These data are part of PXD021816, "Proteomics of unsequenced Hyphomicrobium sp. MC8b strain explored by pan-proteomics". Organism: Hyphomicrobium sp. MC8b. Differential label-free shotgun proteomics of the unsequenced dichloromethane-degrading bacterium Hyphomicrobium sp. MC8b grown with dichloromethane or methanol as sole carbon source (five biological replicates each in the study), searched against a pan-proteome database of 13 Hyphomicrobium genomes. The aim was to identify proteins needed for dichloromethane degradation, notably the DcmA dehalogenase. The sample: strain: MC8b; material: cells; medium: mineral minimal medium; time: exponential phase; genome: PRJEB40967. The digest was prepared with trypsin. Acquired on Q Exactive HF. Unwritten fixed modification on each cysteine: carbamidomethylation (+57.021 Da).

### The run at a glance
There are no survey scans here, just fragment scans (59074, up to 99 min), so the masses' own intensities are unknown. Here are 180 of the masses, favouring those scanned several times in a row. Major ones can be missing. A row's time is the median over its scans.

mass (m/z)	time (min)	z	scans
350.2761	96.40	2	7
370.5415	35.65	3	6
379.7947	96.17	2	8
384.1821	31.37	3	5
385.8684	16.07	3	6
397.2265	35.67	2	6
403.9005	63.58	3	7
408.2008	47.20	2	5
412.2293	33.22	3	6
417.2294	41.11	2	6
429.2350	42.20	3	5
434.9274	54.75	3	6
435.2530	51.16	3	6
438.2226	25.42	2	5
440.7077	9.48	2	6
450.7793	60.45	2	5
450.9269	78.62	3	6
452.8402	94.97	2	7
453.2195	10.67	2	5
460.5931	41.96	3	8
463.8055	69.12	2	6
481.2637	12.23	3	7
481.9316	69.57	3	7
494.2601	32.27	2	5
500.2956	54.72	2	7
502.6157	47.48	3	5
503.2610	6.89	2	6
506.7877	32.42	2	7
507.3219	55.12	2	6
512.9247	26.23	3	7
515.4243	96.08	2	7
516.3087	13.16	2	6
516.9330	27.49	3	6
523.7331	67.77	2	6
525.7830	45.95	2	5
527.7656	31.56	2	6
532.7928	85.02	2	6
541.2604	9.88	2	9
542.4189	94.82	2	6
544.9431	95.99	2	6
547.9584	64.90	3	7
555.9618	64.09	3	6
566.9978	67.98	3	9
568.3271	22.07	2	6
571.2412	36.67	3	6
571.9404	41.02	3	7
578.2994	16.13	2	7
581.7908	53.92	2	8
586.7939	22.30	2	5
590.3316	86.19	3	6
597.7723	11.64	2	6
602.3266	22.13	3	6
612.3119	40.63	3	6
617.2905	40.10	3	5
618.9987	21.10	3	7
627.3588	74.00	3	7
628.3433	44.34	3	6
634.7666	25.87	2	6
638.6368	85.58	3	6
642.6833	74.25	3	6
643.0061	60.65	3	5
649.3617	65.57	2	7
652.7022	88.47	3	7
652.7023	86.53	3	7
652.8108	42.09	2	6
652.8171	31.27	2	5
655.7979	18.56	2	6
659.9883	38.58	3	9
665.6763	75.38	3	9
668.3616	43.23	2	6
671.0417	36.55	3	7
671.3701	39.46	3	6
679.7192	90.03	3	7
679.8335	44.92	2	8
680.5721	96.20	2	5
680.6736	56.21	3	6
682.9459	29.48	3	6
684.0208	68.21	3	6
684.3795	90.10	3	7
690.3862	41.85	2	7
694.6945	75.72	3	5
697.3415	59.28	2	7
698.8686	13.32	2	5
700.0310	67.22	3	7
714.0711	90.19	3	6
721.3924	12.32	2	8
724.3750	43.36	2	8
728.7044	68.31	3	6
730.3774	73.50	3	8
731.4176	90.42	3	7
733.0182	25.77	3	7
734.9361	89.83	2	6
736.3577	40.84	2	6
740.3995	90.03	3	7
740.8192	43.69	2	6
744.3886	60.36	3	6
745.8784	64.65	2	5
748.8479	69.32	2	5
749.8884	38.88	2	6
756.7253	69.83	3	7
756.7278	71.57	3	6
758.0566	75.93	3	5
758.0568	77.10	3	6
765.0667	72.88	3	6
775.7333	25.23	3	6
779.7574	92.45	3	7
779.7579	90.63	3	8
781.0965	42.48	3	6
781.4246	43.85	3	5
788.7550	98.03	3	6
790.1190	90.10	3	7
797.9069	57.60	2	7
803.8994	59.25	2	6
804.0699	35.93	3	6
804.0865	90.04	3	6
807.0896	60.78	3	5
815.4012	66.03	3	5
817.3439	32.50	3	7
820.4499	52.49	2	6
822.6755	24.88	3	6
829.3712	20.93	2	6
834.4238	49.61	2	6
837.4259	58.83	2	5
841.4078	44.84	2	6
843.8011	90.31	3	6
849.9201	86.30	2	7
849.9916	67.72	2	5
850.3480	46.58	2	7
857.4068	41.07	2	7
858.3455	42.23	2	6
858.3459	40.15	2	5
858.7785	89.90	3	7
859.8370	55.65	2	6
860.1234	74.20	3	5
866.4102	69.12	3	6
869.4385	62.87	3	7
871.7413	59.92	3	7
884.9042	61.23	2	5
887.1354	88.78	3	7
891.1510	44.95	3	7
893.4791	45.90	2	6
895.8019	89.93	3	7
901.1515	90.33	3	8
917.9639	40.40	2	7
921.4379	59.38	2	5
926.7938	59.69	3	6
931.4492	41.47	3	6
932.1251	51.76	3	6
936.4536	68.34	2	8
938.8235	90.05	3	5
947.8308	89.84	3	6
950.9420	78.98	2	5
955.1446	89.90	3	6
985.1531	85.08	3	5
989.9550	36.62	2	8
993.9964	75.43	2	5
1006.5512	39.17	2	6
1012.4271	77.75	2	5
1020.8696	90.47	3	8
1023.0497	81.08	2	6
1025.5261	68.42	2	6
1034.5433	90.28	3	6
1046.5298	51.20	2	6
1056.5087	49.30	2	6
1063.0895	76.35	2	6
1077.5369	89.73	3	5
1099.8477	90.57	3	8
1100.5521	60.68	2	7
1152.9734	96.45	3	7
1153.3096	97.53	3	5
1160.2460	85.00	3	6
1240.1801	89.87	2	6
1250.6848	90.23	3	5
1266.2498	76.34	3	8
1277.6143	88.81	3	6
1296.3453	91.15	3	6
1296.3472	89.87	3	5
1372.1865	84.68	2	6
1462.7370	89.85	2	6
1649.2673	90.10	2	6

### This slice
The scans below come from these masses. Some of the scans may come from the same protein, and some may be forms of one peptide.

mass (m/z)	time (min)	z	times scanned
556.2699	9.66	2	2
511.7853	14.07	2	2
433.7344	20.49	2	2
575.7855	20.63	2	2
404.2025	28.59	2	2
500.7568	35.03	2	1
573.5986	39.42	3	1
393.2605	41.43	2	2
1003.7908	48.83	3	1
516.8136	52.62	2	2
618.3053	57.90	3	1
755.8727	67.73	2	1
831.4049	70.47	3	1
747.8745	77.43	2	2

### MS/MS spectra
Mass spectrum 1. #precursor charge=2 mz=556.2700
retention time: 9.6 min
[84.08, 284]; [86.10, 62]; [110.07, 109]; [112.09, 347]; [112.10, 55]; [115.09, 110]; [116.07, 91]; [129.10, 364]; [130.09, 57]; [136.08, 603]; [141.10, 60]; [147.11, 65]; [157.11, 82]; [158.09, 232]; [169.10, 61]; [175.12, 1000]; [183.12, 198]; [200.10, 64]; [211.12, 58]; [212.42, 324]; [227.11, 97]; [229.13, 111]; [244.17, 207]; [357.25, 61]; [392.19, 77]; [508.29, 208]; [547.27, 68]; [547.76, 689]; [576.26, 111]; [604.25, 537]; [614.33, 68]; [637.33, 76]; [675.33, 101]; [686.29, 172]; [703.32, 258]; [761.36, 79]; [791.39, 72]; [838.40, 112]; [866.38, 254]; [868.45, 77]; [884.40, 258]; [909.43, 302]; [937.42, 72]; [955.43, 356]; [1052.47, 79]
Top hit: RASCEVYAR [99%]
Peak identities: imm(R-NH3) at 112.09, imm(Y) at 136.08, y1-H2O at 157.11, y1-NH3 at 158.09, y1 at 175.12, b2-NH3 at 211.12, y2-NH3 at 229.13, y3-NH3 at 392.19, y4 at 508.29, parent-H2O++ at 547.27, parent-NH3++ at 547.76, a5 at 576.26, b5 at 604.25, y5 at 637.33, a6 at 675.33, b6-NH3 at 686.29, b6 at 703.32, b7 at 866.38, y7 at 884.40, a8 at 909.43, b8 at 937.42, y8 at 955.43

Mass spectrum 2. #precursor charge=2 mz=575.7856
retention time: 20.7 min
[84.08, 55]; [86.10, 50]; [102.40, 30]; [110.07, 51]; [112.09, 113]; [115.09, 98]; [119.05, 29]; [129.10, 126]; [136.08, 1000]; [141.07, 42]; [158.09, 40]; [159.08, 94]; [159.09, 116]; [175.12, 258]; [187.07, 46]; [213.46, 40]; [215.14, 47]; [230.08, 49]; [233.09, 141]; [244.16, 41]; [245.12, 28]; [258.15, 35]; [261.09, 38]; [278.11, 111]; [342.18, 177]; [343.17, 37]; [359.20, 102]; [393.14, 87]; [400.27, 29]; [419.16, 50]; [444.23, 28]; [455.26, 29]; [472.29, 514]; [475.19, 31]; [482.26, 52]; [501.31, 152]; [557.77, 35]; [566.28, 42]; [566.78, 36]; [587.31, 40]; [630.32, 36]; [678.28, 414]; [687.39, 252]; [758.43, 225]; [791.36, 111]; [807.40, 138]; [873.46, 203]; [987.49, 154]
Top hit: GERGYDLPSR at M+1 [99%]
Protein: ATP-dependent Clp protease proteolytic subunit (clpP, A0A1I7NGB5, Hyphomicrobium facile)
Peak identities: imm(L/I) at 86.10, imm(R-NH3) at 112.09, imm(Y) at 136.08, y1-NH3 at 158.09, a2 at 159.08, y1 at 175.12, b2 at 187.07, y2-NH3 at 245.12, y3-NH3 at 342.18, b3 at 343.17, y3 at 359.20, y4-NH3 at 455.26, y4 at 472.29, y8++ at 482.26, parent-H2O++ at 566.28, parent-NH3++ at 566.78, y5 at 587.31, b6 at 678.28, b7 at 791.36, y7 at 807.40

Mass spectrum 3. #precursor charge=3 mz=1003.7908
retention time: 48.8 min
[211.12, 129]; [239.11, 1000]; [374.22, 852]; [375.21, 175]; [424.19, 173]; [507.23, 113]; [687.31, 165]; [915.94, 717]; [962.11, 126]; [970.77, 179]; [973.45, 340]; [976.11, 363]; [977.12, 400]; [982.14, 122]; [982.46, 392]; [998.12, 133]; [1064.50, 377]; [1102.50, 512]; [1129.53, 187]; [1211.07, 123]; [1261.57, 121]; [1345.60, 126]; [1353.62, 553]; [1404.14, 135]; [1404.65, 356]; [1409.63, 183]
Top hit: HTGQTYEMIDKTLDRDYFMTADQAR at M+3 [85%]
Protein: ATP-dependent Clp protease proteolytic subunit (clpP, A0A1I7NGB5, Hyphomicrobium facile)
Peak identities: a2 at 211.12, b2 at 239.11, y3 at 374.22, b4 at 424.19, b5-H2O at 507.23, y11++ at 687.31, y15++ at 915.94, y16++ at 973.45, y9 at 1102.50

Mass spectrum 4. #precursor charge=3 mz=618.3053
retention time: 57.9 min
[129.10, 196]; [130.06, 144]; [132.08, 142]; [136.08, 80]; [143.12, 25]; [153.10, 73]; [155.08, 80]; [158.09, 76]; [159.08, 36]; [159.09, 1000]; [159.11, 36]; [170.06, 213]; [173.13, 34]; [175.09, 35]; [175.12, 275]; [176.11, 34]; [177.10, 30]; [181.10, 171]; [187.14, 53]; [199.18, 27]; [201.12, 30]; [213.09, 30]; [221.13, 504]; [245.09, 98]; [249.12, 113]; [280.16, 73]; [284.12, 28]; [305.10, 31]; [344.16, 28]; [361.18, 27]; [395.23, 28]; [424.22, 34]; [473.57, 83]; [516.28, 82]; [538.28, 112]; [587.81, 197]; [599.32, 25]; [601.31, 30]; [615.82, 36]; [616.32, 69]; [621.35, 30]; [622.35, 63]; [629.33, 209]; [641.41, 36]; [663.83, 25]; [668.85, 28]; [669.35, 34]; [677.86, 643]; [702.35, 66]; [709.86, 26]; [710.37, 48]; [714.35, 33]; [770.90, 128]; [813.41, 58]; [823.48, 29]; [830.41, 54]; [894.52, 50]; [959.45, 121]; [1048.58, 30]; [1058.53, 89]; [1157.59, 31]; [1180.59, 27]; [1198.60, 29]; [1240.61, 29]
Top hit: TFWPM(ox)VVEQTTRGER [85%]; alternatively TFWP(ox)MVVEQTTRGER [10%]
These differ only in where the modification sits.
Protein: ATP-dependent Clp protease proteolytic subunit (clpP, A0A1I7NGB5, Hyphomicrobium facile)
Peak identities for the first candidate: y1-NH3 at 158.09, imm(W) at 159.09, y1 at 175.12, y3++ at 181.10, a2 at 221.13, int PM(ox) at 245.09, b2 at 249.12, int PM(ox)V at 344.16, y3 at 361.18, y7++ at 424.22, y12+++ at 473.57, y9++ at 538.28, y10++ at 587.81, y5-NH3 at 601.31, y12-CH4SO++ at 677.86, y6-NH3 at 702.35, y12++ at 709.86, y7-NH3 at 830.41, y8-NH3 at 959.45, y9-NH3 at 1058.53, y10-NH3 at 1157.59

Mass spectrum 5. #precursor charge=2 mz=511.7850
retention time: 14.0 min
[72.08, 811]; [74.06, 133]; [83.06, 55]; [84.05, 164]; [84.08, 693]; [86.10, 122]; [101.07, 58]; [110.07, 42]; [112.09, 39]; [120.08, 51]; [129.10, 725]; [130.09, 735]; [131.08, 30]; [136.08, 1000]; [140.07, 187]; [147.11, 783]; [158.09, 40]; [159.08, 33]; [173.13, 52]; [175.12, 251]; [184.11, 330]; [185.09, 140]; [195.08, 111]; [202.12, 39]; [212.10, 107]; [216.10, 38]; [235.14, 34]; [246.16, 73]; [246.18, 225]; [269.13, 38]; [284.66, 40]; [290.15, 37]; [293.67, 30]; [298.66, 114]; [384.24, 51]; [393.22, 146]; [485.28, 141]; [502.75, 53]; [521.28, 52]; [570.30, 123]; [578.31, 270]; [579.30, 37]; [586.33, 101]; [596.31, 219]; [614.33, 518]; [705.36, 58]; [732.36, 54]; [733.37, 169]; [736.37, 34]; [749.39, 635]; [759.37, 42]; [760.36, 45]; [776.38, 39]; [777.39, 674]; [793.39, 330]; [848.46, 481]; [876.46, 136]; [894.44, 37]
Top hit: RLNETYVK [60%]
Protein: ATP-dependent Clp protease proteolytic subunit (clpP, A0A1I7NGB5, Hyphomicrobium facile), if the peptide is right
Peak identities: imm(V) at 72.08, imm(T) at 74.06, imm(E-H2O) at 84.05, imm(K-NH3) at 84.08, imm(L/I) at 86.10, imm(R-NH3) at 112.09, y1-H2O at 129.10, y1-NH3 at 130.09, imm(Y) at 136.08, y1 at 147.11, y2 at 246.18, b5-H2O++ at 298.66, b3 at 384.24, a5 at 586.33, b5-H2O at 596.31, b5 at 614.33, a6 at 749.39, b6-H2O at 759.37, b6-NH3 at 760.36, b6 at 777.39, a7 at 848.46, b7 at 876.46
Apparently also in the isolation window: QTGGTGQFAR/2 at m/z 511.75, with y1 at 175.12, y2 at 246.16, y3 at 393.22, y4 at 521.28, y5 at 578.31, y8 at 793.39, y9 at 894.44

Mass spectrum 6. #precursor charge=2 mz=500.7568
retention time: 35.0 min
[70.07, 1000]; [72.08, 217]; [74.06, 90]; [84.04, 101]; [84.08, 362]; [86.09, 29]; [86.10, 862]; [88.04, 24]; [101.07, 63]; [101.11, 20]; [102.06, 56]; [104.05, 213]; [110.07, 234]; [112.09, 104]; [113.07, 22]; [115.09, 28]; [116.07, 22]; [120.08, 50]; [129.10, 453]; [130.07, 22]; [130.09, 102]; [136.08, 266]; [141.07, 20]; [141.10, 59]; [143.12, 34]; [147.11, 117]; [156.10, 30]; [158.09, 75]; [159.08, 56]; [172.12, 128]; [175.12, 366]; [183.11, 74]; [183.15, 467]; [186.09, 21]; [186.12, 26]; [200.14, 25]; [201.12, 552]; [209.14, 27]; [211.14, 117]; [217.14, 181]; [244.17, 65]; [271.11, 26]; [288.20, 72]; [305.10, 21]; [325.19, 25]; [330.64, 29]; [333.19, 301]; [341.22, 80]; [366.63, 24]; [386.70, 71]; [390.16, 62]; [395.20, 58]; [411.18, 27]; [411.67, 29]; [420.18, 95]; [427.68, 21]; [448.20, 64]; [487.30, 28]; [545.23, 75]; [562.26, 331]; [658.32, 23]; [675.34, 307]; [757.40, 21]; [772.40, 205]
Top hit: DIPLNDTGR [75%]
Protein: Phosphoglycerate mutase (HYPDE_28663, N0B5D1, Hyphomicrobium denitrificans), if the peptide is right
Peak identities: imm(P) at 70.07, imm(T) at 74.06, imm(L/I) at 86.10, a1 at 88.04, imm(R-NH3) at 112.09, int TG-H2O at 141.07, y1-NH3 at 158.09, int TG at 159.08, y1 at 175.12, int IP-CO at 183.15, a2 at 201.12, int IP at 211.14, int PLN at 325.19, y3 at 333.19, y7++ at 386.70, y5-NH3 at 545.23, y5 at 562.26, y6-NH3 at 658.32, y6 at 675.34, y7 at 772.40

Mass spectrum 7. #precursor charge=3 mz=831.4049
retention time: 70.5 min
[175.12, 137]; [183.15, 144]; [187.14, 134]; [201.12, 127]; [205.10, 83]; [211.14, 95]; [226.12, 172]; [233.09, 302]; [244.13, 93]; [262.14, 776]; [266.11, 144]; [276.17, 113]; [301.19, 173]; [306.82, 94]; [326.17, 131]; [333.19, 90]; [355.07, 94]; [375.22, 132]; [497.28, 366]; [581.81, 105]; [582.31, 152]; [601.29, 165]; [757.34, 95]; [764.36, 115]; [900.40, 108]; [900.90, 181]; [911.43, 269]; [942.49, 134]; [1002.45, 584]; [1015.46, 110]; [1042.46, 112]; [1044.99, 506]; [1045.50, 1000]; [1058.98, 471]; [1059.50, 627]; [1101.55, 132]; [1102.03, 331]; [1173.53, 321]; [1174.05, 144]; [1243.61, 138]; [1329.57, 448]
Top hit: TLDRDYFMTADQARDFGIIDK at M+1 [90%]
Protein: ATP-dependent Clp protease proteolytic subunit (clpP, A0A1I7NGB5, Hyphomicrobium facile)
Peak identities: a2 at 187.14, y2-H2O at 244.13, y2 at 262.14, y3 at 375.22, y10++ at 581.81, y10++ M+1 at 582.31, b5 at 601.29, b6 at 764.36, b15++ at 900.40, b15++ M+1 at 900.90, b7 at 911.43, b17++ at 1002.45, b8 at 1042.46, b18++ at 1058.98, b11 at 1329.57

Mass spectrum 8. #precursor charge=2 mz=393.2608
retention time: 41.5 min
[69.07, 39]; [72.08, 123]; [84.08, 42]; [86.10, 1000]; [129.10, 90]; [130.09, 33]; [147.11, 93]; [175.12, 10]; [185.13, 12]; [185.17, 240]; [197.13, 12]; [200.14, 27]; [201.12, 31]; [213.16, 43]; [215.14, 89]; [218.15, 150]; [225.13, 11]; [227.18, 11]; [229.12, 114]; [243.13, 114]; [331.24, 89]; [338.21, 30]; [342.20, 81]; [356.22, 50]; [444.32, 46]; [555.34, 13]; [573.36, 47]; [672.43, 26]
Top hit: ELIVIAK [80%]
Protein: Solute:Na+ symporter, SSS family (SAMN04488557_3536, A0A1I7NU41, Hyphomicrobium facile), if the peptide is right
Peak identities: imm(V) at 72.08, imm(K-NH3) at 84.08, imm(L/I) at 86.10, y1-H2O at 129.10, y1-NH3 at 130.09, y1 at 147.11, int IA at 185.13, int IV-CO at 185.17, y2-H2O at 200.14, y2-NH3 at 201.12, int IV at 213.16, a2 at 215.14, y2 at 218.15, b2-H2O at 225.13, int LI at 227.18, b2 at 243.13, y3 at 331.24, b3-H2O at 338.21, b3 at 356.22

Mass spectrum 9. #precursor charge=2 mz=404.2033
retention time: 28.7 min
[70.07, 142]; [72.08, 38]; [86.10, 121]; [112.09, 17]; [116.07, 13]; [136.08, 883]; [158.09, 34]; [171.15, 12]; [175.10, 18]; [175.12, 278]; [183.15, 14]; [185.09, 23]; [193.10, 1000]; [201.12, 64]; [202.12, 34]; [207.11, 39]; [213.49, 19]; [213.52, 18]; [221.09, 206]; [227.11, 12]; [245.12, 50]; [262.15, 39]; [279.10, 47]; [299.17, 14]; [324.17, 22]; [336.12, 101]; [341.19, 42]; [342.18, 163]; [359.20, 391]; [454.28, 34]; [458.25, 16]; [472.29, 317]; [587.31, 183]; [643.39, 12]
Top hit: GYDLPSR [99%]
Protein: ATP-dependent Clp protease proteolytic subunit (clpP, A0A1I7NGB5, Hyphomicrobium facile)
Peak identities: imm(P) at 70.07, imm(L/I) at 86.10, imm(R-NH3) at 112.09, imm(Y) at 136.08, y1-NH3 at 158.09, y1 at 175.12, int PS at 185.09, a2 at 193.10, b2 at 221.09, y2-NH3 at 245.12, y2 at 262.15, int YD at 279.10, b3 at 336.12, y3-H2O at 341.19, y3-NH3 at 342.18, y3 at 359.20, y4-H2O at 454.28, y4 at 472.29, y5 at 587.31

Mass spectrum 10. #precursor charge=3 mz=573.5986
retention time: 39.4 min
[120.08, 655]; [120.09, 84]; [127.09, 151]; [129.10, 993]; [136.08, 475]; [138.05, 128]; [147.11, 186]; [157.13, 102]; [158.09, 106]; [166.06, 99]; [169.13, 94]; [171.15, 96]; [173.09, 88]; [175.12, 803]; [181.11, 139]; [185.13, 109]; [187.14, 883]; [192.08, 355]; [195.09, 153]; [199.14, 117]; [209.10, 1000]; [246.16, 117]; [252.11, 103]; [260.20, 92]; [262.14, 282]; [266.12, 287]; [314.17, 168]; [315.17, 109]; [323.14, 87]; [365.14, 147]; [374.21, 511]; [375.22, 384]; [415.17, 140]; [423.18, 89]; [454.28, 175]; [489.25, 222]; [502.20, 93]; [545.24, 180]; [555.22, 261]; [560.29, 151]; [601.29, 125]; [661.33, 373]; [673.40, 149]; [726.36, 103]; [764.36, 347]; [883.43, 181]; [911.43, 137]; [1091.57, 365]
Top hit: TLDRDYFM(ox)TADQAR [99%]
Protein: ATP-dependent Clp protease proteolytic subunit (clpP, A0A1I7NGB5, Hyphomicrobium facile)
Peak identities: imm(F) at 120.08, imm(Y) at 136.08, y1-NH3 at 158.09, y1 at 175.12, a2 at 187.14, y2 at 246.16, y3 at 374.21, y4 at 489.25, b5 at 601.29, y6 at 661.33, b6 at 764.36, a7 at 883.43, b7 at 911.43

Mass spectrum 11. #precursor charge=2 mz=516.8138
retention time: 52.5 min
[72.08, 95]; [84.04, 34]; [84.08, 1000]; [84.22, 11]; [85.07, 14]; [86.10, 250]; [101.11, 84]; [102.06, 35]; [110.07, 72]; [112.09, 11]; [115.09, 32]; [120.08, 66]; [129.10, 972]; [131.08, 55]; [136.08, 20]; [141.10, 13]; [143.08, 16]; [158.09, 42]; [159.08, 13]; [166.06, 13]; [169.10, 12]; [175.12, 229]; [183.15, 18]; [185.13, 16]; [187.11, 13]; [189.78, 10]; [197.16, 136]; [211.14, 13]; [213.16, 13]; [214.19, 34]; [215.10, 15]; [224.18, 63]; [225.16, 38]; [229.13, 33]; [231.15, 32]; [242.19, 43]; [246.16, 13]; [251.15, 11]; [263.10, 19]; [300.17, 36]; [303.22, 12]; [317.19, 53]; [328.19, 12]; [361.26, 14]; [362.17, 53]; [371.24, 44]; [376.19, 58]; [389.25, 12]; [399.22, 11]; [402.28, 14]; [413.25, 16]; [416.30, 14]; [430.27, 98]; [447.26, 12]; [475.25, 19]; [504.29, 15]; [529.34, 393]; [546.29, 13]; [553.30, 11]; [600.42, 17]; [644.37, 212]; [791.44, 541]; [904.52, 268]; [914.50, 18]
Top hit: KLFDVLAAR [99%]
Peak identities: imm(V) at 72.08, imm(K-NH3) at 84.08, imm(L/I) at 86.10, a1 at 101.11, imm(R-NH3) at 112.09, int AA-CO at 115.09, imm(F) at 120.08, int AA at 143.08, y1-NH3 at 158.09, y1 at 175.12, int LA at 185.13, int DV-CO at 187.11, int VL at 213.16, a2 at 214.19, int DV at 215.10, b2-H2O at 224.18, b2-NH3 at 225.16, y2-NH3 at 229.13, b2 at 242.19, y2 at 246.16, int FD at 263.10, y3-NH3 at 300.17, y3 at 317.19, a3 at 361.26, int FDV at 362.17, b3-H2O at 371.24, int LFD at 376.19, b3 at 389.25, y4-NH3 at 413.25, y4 at 430.27, int LFDV at 475.25, b4 at 504.29, y5 at 529.34, y6 at 644.37, y7 at 791.44, y8 at 904.52

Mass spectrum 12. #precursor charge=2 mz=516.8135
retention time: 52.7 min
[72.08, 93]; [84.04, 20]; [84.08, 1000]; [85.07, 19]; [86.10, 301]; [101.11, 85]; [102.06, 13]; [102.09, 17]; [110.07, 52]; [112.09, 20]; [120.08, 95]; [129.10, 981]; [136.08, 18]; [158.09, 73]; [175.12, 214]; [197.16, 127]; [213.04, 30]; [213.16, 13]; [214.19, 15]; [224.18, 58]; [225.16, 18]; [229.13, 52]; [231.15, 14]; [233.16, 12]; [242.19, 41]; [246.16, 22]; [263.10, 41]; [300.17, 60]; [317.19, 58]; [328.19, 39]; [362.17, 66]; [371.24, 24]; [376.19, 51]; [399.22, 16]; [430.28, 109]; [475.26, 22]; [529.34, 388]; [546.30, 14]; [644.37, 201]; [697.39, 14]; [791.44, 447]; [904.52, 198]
Same precursor as scan 11 and at about the same time. Shared peaks include scan 11's y1, y2, y3, y4, y5, y6, y7 and y8.
Top hit: KLFDVLAAR [99%]
Peak identities: imm(V) at 72.08, imm(K-NH3) at 84.08, imm(L/I) at 86.10, a1 at 101.11, imm(R-NH3) at 112.09, imm(F) at 120.08, y1-NH3 at 158.09, y1 at 175.12, int VL at 213.16, a2 at 214.19, b2-H2O at 224.18, b2-NH3 at 225.16, y2-NH3 at 229.13, b2 at 242.19, y2 at 246.16, int FD at 263.10, y3-NH3 at 300.17, y3 at 317.19, int DVL at 328.19, int FDV at 362.17, b3-H2O at 371.24, int LFD at 376.19, int DVLA at 399.22, y4 at 430.28, int LFDV at 475.26, y5 at 529.34, y6 at 644.37, y7 at 791.44, y8 at 904.52

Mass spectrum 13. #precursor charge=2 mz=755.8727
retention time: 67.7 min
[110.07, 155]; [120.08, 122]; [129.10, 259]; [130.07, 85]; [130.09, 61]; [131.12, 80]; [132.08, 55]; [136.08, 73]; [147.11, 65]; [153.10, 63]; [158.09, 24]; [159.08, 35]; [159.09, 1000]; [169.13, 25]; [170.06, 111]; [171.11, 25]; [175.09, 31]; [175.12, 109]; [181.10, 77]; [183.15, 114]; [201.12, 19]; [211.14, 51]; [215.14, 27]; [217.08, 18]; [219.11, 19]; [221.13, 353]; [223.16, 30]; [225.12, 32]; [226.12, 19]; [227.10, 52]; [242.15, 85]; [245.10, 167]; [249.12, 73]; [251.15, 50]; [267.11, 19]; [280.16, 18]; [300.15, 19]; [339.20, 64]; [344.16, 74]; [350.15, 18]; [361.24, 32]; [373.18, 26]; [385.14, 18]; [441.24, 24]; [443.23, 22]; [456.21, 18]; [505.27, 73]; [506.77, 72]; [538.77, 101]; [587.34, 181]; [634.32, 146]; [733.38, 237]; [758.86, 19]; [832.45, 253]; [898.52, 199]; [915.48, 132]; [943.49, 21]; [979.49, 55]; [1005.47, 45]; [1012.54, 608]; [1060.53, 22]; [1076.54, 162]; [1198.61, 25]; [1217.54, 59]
Against scan 4, the neutral mass is about 342.16 Da lighter. Shared peaks include that scan's b2 and y1. Shifted by that mass, divided by the ion's charge: scan 4's y12++ to 538.77 (y9++ here).
Top hit: TFWPM(ox)VVEQTTR [99%]
Protein: ATP-dependent Clp protease proteolytic subunit (clpP, A0A1I7NGB5, Hyphomicrobium facile)
Peak identities: imm(F) at 120.08, y1-NH3 at 158.09, imm(W) at 159.09, y1 at 175.12, a2 at 221.13, int PM(ox) at 245.10, b2 at 249.12, int PM(ox)V at 344.16, int PM(ox)VV at 443.23, y4 at 505.27, y9-CH4SO++ at 506.77, y9++ at 538.77, y5 at 634.32, y6 at 733.38, y7 at 832.45, y8-CH4SO at 915.48, y8 at 979.49, y9-CH4SO at 1012.54, y9 at 1076.54, y10-CH4SO at 1198.61

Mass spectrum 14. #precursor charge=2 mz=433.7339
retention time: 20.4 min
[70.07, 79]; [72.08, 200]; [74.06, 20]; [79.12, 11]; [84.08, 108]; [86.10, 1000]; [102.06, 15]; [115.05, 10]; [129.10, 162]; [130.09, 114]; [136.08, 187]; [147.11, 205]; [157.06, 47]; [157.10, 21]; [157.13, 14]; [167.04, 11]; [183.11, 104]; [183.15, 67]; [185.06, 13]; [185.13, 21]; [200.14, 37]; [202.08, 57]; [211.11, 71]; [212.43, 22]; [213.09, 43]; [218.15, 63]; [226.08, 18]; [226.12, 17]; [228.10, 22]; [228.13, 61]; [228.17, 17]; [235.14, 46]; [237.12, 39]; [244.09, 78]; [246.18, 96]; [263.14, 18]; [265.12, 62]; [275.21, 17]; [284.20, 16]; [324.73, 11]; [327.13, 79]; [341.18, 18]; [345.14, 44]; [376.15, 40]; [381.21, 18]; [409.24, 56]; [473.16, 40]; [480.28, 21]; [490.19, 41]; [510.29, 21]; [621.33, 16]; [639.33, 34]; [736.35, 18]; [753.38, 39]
Top hit: LNETYVK [99%]
Protein: ATP-dependent Clp protease proteolytic subunit (clpP, A0A1I7NGB5, Hyphomicrobium facile)
Peak identities: imm(V) at 72.08, imm(T) at 74.06, imm(K-NH3) at 84.08, imm(L/I) at 86.10, imm(E) at 102.06, y1-H2O at 129.10, y1-NH3 at 130.09, imm(Y) at 136.08, y1 at 147.11, a2 at 200.14, b2-NH3 at 211.11, int NE-H2O at 226.08, b2 at 228.13, y2-H2O at 228.17, int YV-CO at 235.14, int TY-CO at 237.12, int NE at 244.09, y2 at 246.18, int YV at 263.14, int TY at 265.12, int NET-H2O at 327.13, int NET at 345.14, y3 at 409.24, y4 at 510.29, y5-H2O at 621.33, y5 at 639.33, y6-NH3 at 736.35, y6 at 753.38

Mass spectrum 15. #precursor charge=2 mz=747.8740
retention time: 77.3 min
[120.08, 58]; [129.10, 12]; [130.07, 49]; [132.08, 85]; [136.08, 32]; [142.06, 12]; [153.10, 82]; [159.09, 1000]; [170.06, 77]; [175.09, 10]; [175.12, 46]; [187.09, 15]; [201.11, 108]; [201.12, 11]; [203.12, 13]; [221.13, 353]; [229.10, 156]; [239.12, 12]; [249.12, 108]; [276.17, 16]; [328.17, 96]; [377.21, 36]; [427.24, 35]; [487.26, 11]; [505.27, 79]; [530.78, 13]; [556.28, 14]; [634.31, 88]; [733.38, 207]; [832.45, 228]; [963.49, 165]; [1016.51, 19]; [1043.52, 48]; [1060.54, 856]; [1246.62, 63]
Relative to scan 13, this peptide measures about 16.00 Da lighter. Shared peaks include that scan's b2, y1, y4, y5, y6 and y7. Shifted by that mass, divided by the ion's charge: that scan's y8 to 963.49, y9 to 1060.54, y9++ to 530.78.
Top hit: TFWPMVVEQTTR [99%]
Protein: ATP-dependent Clp protease proteolytic subunit (clpP, A0A1I7NGB5, Hyphomicrobium facile)
Peak identities: imm(F) at 120.08, imm(W) at 159.09, y1 at 175.12, int PM-CO at 201.11, a2 at 221.13, int PM at 229.10, b2 at 249.12, y2 at 276.17, int PMV at 328.17, y3 at 377.21, int PMVV at 427.24, y4-H2O at 487.26, y4 at 505.27, y9++ at 530.78, int PMVVE at 556.28, y5 at 634.31, y6 at 733.38, y7 at 832.45, y8 at 963.49, y9-NH3 at 1043.52, y9 at 1060.54, y10 at 1246.62

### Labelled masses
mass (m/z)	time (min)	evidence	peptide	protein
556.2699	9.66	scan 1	RASCEVYAR	-
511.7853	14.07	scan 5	RLNETYVK (uncertain)	clpP, if the peptide is right
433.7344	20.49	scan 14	LNETYVK	clpP
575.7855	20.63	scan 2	GERGYDLPSR at M+1	clpP
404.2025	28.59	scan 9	GYDLPSR	clpP
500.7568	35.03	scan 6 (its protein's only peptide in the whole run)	DIPLNDTGR (uncertain)	Phosphoglycerate mutase (N0B5D1), if the peptide is right (rests on one peptide)
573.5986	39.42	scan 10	TLDRDYFM(ox)TADQAR	clpP
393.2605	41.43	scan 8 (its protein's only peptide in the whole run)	ELIVIAK (uncertain)	Solute:Na+ symporter, SSS family (A0A1I7NU41), if the peptide is right (rests on one peptide)
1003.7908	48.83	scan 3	HTGQTYEMIDKTLDRDYFMTADQAR at M+3	clpP
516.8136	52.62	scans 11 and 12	KLFDVLAAR	-
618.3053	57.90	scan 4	TFWPM(ox)VVEQTTRGER (site uncertain)	clpP
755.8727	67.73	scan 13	TFWPM(ox)VVEQTTR	clpP
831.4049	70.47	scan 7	TLDRDYFMTADQARDFGIIDK at M+1	clpP
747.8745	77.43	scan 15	TFWPMVVEQTTR	clpP

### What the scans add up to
- Scans 2, 3, 4, 7, 9, 10, 13, 14 and 15: 8 peptides of ATP-dependent Clp protease proteolytic subunit (clpP, A0A1I7NGB5, Hyphomicrobium facile). These scans cover residues 11-32 and 159-197 of its 216 residues. Scan 5 may belong here too.